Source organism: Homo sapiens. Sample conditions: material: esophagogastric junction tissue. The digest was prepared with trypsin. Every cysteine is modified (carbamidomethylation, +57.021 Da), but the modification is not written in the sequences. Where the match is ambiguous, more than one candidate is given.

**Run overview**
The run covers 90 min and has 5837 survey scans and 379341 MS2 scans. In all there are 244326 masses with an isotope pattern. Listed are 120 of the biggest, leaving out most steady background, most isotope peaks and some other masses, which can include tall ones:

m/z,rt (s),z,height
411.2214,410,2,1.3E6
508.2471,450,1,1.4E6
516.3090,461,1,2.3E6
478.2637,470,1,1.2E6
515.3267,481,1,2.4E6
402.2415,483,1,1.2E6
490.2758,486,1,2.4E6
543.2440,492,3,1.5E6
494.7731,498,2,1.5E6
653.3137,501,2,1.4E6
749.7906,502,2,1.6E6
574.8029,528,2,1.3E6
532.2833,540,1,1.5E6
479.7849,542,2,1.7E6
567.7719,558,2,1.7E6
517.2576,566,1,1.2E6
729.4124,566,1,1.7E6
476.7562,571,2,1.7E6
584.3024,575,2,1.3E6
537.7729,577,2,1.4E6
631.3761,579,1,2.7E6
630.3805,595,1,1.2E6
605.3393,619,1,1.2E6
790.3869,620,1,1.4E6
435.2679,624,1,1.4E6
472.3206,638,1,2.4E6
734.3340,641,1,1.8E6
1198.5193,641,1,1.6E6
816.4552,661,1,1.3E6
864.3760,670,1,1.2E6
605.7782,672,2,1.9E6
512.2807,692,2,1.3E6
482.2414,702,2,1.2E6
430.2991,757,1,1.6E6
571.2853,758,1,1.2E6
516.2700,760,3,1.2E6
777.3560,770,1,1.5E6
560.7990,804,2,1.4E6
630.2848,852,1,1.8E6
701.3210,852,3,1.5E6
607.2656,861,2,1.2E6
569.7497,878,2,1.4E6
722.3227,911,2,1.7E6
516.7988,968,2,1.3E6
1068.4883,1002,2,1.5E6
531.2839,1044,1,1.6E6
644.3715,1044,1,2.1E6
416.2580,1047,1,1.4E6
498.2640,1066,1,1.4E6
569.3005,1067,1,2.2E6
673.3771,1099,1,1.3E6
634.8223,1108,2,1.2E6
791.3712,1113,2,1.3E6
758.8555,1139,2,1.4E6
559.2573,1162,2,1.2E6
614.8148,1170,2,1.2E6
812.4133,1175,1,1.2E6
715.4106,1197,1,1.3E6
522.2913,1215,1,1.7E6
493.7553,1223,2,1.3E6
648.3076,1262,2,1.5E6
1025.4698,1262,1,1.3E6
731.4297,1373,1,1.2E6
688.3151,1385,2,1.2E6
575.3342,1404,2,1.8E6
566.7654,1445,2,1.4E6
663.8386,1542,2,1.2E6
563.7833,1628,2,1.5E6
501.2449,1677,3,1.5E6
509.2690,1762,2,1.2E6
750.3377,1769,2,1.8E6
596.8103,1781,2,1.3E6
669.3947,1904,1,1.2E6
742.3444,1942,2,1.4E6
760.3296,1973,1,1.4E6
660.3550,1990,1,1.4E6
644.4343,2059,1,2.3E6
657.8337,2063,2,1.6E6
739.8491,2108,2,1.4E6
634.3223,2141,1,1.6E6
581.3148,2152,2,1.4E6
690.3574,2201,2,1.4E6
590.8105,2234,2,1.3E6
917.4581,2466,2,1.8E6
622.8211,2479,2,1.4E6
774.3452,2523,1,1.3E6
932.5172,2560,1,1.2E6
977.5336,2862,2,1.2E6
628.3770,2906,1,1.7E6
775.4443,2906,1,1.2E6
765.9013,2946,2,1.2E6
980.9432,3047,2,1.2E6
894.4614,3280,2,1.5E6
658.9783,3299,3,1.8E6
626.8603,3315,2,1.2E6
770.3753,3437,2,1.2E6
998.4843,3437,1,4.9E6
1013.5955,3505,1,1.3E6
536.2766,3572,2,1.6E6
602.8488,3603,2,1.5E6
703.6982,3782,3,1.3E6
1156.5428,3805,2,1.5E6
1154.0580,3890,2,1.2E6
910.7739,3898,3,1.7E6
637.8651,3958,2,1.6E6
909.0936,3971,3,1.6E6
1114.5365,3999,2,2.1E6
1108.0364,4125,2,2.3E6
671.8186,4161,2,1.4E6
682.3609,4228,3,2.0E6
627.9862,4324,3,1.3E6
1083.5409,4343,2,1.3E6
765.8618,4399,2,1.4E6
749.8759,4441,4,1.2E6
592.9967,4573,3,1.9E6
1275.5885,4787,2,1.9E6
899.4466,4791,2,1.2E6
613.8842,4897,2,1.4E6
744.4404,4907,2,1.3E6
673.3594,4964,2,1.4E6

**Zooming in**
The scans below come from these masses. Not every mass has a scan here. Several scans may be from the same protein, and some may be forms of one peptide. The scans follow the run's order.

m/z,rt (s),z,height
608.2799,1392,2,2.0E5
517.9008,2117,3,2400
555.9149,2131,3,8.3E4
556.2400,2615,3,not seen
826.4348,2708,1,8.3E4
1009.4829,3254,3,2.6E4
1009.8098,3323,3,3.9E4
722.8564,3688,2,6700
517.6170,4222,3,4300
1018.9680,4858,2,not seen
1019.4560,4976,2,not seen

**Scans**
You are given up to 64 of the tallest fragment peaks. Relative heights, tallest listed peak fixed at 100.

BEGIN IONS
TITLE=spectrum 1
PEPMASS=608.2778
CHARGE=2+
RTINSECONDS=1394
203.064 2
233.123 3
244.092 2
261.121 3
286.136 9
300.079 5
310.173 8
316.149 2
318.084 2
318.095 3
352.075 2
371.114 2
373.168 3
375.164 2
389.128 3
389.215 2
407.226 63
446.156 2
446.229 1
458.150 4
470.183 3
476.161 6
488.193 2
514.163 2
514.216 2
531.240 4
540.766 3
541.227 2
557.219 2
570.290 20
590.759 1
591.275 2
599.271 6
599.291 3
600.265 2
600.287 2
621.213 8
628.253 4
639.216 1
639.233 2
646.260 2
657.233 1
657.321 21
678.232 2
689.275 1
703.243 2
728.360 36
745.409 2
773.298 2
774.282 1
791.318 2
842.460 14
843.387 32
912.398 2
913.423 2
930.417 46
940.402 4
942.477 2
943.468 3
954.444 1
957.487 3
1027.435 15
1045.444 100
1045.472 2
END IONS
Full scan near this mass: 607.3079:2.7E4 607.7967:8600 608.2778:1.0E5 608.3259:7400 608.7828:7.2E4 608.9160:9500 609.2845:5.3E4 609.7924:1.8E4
Sequence: GIDSDASYPYK
Conf.: firm, 99%
Fragment assignments:
203.064,internal DS
261.121,internal YP
286.136,b3
310.173,y2
316.149,internal IDS
373.168,b4
389.128,internal DSDA
389.215,y3-H2O
407.226,y3
470.183,b5-H2O
488.193,b5
514.216,y9-H2O++
541.227,b6-H2O
570.290,y4
599.271,precursor-H2O++
628.253,b7-H2O
646.260,b7
657.321,y5
728.360,y6
791.318,b8-H2O
843.387,y7
912.398,y8-H2O
930.417,y8
1027.435,y9-H2O
1045.444,y9

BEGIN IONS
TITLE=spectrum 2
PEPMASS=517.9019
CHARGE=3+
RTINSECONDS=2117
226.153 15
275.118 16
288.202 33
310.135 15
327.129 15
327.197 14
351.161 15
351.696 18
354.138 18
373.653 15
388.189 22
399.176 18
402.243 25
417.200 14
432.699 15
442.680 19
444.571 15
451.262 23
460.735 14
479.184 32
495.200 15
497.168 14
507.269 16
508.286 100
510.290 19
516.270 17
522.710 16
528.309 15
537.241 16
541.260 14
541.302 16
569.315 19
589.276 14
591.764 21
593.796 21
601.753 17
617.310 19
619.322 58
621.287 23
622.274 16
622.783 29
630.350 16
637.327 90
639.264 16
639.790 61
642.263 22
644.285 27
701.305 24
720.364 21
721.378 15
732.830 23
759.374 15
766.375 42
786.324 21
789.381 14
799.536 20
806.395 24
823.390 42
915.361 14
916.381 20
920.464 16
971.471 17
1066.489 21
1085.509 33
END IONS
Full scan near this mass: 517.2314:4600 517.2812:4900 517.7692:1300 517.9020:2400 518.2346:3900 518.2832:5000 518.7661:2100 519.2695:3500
Sequence: SWGHNFGEEGYIR
Conf.: firm, 99%
Fragment assignments:
288.202,y2
399.176,internal HNF
451.262,y3
508.286,y4
522.710,b9++
619.322,y5-H2O
637.327,y5
639.790,y11++
732.830,y12++
766.375,y6
786.324,b7
823.390,y7
915.361,b8
1066.489,y9-H2O

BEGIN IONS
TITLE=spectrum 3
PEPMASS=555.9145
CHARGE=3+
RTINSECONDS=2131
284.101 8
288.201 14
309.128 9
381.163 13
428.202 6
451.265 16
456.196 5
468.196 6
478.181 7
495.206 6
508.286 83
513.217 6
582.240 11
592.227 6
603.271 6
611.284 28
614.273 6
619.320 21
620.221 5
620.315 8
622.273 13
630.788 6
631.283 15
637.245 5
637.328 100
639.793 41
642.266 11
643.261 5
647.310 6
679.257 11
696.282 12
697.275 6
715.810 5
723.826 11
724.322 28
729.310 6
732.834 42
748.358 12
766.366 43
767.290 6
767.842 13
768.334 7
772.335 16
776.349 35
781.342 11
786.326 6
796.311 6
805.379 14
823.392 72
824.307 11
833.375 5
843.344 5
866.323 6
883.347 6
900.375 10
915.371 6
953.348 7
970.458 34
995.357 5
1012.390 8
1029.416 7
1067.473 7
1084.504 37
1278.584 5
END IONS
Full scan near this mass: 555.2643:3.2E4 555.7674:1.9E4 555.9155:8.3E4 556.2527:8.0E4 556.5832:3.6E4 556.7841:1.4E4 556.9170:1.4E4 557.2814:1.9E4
Relative to scan 2, this peptide measures about 114.04 Da heavier. The peaks in common include scan 2's y2, y3, y4, y5, y6, y7, y11++ and y12++. Moved by the same mass: scan 2's b7 to 900.375 (b8 here), b8 to 1029.416 (b9 here).
Sequence: NSWGHNFGEEGYIR
Conf.: firm, 99%
Fragment assignments:
288.201,y2
309.128,internal GHN
381.163,internal WGH
451.265,y3
456.196,internal GHNF
468.196,internal SWGH
495.206,internal WGHN
508.286,y4
582.240,b5
611.284,y10++
619.320,y5-H2O
630.788,y11-H2O++
631.283,y11-NH3++
637.328,y5
639.793,y11++
679.257,b6-NH3
696.282,b6
723.826,y12-H2O++
724.322,y12-NH3++
732.834,y12++
748.358,y6-H2O
766.366,y6
767.842,y13-NH3++
776.349,y13++
805.379,y7-H2O
823.392,y7
833.375,precursor++
843.344,b7
883.347,b8-NH3
900.375,b8
970.458,y8
1012.390,b9-NH3
1029.416,b9
1067.473,y9-NH3
1084.504,y9
1278.584,y11

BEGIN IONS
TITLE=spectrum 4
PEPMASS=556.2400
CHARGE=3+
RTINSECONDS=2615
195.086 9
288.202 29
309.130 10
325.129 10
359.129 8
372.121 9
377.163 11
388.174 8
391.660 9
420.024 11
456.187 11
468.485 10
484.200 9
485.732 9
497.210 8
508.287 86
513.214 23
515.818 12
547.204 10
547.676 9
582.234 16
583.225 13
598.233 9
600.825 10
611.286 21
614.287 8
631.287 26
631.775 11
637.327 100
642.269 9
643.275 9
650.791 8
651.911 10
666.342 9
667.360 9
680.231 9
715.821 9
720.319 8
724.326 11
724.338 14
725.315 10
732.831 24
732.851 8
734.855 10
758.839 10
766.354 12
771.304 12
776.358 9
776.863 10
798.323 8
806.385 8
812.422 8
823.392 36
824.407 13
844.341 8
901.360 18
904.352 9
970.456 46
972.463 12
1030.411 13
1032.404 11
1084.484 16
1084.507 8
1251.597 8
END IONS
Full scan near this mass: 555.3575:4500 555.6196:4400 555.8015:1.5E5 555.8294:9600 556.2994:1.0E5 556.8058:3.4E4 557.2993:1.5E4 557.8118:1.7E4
Compared with scan 3, this peptide measures about 0.98 Da heavier. The peaks in common include that scan's y4, y5, y7, y8, y9, y10++, y12++ and y13++. Moved by the same mass: scan 3's b5 to 583.225, b8 to 901.360, b9 to 1030.411.
Sequence: N[+0.9840]SWGHNFGEEGYIR
Conf.: firm, 98%
Fragment assignments:
195.086,internal GH
288.202,y2
309.130,internal GHN
372.121,b3-NH3
485.732,y8++
508.287,y4
583.225,b5
611.286,y10++
631.287,y11-NH3++
637.327,y5
680.231,b6-NH3
724.326,y12-NH3++
732.831,y12++
776.358,y13++
776.863,y13++ iso1
823.392,y7
844.341,b7
901.360,b8
970.456,y8
1030.411,b9
1084.507,y9

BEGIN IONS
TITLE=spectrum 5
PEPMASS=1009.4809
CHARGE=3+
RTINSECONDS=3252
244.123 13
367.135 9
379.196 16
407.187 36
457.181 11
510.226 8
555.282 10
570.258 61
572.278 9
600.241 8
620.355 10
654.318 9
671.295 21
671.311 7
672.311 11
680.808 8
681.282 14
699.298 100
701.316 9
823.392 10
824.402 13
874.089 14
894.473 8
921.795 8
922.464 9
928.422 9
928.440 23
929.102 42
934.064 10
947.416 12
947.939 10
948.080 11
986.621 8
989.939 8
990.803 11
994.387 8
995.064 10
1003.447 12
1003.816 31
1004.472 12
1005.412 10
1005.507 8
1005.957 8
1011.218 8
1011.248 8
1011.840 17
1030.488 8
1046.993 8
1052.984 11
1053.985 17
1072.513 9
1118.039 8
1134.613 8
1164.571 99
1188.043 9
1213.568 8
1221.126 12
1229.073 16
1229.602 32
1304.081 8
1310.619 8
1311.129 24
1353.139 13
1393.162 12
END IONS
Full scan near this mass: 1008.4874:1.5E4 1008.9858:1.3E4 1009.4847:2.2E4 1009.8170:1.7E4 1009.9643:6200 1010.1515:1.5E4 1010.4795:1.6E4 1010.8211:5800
Sequence: SGVYYEPSCTQNVNHGVLVVGYGDLNGK
Conf.: good, 90%
Fragment assignments:
379.196,a4
407.187,b4
570.258,b5
681.282,b6-H2O
699.298,b6
823.392,y8
922.464,y9
928.440,y25+++
1003.447,b18++
1003.816,precursor-NH3+++
1052.984,b19++
1072.513,y20++
1134.613,y11
1164.571,y22++
1229.073,y23++
1310.619,y24++

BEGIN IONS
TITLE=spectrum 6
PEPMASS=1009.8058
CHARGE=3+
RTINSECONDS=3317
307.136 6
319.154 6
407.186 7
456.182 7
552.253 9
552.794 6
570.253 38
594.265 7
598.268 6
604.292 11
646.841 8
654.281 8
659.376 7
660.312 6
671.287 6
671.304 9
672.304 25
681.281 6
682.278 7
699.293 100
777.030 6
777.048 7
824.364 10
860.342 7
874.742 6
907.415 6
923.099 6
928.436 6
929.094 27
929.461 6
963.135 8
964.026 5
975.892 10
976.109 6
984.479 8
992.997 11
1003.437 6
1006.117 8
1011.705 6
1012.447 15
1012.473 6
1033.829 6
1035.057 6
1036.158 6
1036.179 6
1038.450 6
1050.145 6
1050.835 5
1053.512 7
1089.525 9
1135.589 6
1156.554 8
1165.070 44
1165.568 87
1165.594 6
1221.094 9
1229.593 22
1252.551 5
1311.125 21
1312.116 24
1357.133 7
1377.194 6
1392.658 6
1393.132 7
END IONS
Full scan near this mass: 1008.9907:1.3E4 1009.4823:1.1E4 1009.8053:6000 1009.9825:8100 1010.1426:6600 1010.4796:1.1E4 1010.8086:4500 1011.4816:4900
Compared with scan 5, the neutral mass is about 0.97 Da heavier. Recurring here: scan 5's b4, b5, b6 and b18++. Shifted by that mass, divided by the ion's charge: that scan's y8 to 824.364, y11 to 1135.589, y22++ to 1165.070, y24++ to 1311.125.
Sequence: SGVYYEPSCTQNVNHGVLVVGYGDLN[+0.9840]GK
Conf.: fair, 75%
Fragment assignments:
319.154,y3
407.186,b4
552.253,b5-H2O
570.253,b5
604.292,y6
671.304,a6
681.281,b6-H2O
699.293,b6
824.364,y8
860.342,b15-NH3++
984.479,y19-NH3++
992.997,y19++
1003.437,b18++
1135.589,y11
1156.554,y22-NH3++
1165.070,y22++
1165.568,y22++ iso1
1221.094,y23-NH3++
1229.593,y23++
1311.125,y24++
1392.658,y25++

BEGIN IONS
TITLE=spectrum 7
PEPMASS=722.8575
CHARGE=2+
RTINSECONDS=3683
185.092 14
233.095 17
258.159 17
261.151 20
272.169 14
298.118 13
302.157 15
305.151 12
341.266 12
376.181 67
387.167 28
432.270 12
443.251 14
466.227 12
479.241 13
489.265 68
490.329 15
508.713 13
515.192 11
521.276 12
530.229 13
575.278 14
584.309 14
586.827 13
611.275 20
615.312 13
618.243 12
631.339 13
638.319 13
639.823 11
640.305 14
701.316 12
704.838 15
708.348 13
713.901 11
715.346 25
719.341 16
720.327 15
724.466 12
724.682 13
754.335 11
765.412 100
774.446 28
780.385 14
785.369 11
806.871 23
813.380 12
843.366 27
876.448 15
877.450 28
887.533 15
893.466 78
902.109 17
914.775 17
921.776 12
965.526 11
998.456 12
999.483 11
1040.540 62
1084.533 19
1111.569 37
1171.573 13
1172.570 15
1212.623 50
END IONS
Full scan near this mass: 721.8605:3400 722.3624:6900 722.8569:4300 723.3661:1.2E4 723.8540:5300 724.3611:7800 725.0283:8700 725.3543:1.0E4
Sequence: MTTAFQYIIDNK
Conf.: firm, 99%
Fragment assignments:
233.095,b2
376.181,y3
387.167,b4-H2O
489.265,y4
765.412,y6
843.366,b7
876.448,y7-NH3
893.466,y7
1040.540,y8
1111.569,y9
1212.623,y10

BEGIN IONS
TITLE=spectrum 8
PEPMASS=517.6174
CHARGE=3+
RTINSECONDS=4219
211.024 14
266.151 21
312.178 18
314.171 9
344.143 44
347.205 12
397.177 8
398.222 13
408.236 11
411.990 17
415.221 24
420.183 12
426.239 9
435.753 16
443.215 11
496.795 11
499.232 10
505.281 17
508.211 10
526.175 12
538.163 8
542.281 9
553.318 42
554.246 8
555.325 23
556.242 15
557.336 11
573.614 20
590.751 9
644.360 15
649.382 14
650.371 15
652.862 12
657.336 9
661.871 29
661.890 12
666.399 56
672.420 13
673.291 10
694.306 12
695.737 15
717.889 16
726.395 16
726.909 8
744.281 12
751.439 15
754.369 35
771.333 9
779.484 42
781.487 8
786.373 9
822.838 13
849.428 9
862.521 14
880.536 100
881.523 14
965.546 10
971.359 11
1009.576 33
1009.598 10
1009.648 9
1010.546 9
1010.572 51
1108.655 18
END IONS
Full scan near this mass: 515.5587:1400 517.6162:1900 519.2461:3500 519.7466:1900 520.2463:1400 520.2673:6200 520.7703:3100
Sequence: VEDVVETLLQLHR
Conf.: firm, 99%
Fragment assignments:
312.178,y2
314.171,internal DVV
344.143,b3
408.236,y3-NH3
415.221,a4
443.215,b4
542.281,b5
553.318,y4
649.382,y5-NH3
652.862,y11-H2O++
661.871,y11++
666.399,y5
717.889,y12-NH3++
726.395,y12++
754.369,b7-H2O
779.484,y6
862.521,y7-H2O
880.536,y7
1009.576,y8
1108.655,y9

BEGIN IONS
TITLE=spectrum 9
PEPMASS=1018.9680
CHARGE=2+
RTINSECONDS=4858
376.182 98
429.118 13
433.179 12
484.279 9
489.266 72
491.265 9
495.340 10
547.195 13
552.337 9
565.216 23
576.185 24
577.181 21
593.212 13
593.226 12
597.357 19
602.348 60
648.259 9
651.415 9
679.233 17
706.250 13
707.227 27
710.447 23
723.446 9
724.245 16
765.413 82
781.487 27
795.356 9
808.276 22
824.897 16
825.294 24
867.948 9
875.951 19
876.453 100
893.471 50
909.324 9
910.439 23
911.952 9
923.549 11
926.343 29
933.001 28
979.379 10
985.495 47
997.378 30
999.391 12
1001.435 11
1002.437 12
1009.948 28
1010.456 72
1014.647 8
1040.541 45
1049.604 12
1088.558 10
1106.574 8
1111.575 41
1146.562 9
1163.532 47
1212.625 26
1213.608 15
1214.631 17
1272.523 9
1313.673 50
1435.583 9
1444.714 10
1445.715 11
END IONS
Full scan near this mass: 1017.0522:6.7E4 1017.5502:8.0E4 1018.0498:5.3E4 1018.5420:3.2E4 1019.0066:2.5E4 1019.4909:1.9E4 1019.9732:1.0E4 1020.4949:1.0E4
Against scan 7, the neutral mass is about 592.22 Da heavier. The peaks in common include that scan's y3, y4, y6, y7, y8, y9 and y10. Moved by the same mass: scan 7's b7 to 1435.583 (b13 here).
Sequence: GCNGGFMTTAFQYIIDNK
Conf.: firm, 99%
Fragment assignments:
376.182,y3
429.118,b5-NH3
489.266,y4
565.216,a6
576.185,b6-NH3
593.212,b6
602.348,y5
706.250,b7-H2O
707.227,b7-NH3
724.245,b7
765.413,y6
808.276,b8-NH3
824.897,y14++
825.294,b8
876.453,y7-NH3
893.471,y7
909.324,b9-NH3
910.439,y16++
926.343,b9
979.379,b10-H2O
997.378,b10
1009.948,precursor-H2O++
1010.456,precursor-NH3++
1040.541,y8
1111.575,y9
1212.625,y10
1272.523,b12
1313.673,y11
1435.583,b13
1444.714,y12
1445.715,y12 iso1

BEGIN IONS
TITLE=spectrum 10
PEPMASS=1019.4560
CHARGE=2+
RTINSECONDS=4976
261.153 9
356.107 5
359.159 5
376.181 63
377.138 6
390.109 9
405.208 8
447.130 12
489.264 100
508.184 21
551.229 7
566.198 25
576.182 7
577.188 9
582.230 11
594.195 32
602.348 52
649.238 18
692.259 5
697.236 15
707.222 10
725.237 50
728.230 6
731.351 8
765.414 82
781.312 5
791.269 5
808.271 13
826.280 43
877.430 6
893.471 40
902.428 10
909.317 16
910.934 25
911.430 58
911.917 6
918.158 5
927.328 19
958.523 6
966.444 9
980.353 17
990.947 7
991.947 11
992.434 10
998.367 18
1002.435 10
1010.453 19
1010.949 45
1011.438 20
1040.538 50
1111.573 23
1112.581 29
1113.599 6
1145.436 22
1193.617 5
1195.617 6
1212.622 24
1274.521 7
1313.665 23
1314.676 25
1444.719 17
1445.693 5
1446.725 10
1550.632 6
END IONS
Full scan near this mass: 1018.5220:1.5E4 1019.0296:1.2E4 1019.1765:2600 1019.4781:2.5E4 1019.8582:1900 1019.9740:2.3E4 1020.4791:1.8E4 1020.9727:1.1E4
Compared with scan 9, the neutral mass is about 0.98 Da heavier. Shared peaks include scan 9's y5, y6, y7, y8, y9, y10, y11 and y12. Shifted by that mass: scan 9's b6 to 594.195, b7 to 725.237, b8 to 826.280, b9 to 927.328, b10 to 998.367.
Sequence: GCN[+0.9840]GGFMTTAFQYIIDNK
Conf.: good, 95%
Fragment assignments:
261.153,y2
359.159,y3-NH3
376.181,y3
390.109,b4
447.130,b5
489.264,y4
566.198,a6
576.182,b6-H2O
594.195,b6
602.348,y5
697.236,a7
707.222,b7-H2O
725.237,b7
765.414,y6
808.271,b8-H2O
826.280,b8
893.471,y7
902.428,y16-NH3++
909.317,b9-H2O
910.934,y16++
927.328,b9
980.353,b10-H2O
990.947,y17++
998.367,b10
1010.453,precursor-H2O++
1010.949,precursor-NH3++
1040.538,y8
1111.573,y9
1112.581,y9 iso1
1145.436,b11
1212.622,y10
1313.665,y11
1314.676,y11 iso1
1444.719,y12

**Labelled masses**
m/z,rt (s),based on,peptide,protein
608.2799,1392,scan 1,GIDSDASYPYK,CTSS
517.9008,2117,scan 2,SWGHNFGEEGYIR,CTSS
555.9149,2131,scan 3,NSWGHNFGEEGYIR,CTSS
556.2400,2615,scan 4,N[+0.9840]SWGHNFGEEGYIR,CTSS
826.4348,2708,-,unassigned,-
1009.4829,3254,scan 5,SGVYYEPSCTQNVNHGVLVVGYGDLNGK,CTSS
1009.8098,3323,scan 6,SGVYYEPSCTQNVNHGVLVVGYGDLN[+0.9840]GK (uncertain),"CTSS, if the peptide is right"
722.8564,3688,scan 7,MTTAFQYIIDNK,CTSS
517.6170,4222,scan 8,VEDVVETLLQLHR,NSMAF
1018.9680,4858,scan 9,GCNGGFMTTAFQYIIDNK,CTSS
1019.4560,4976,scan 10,GCN[+0.9840]GGFMTTAFQYIIDNK,CTSS

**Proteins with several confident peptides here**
- Scans 1, 2, 3, 4, 5, 7, 9 and 10: 6 peptides of Cathepsin S (CTSS, P25774). These scans cover residues 179-207, 264-291 and 298-311 of its 331 residues. Scan 6 may belong here too.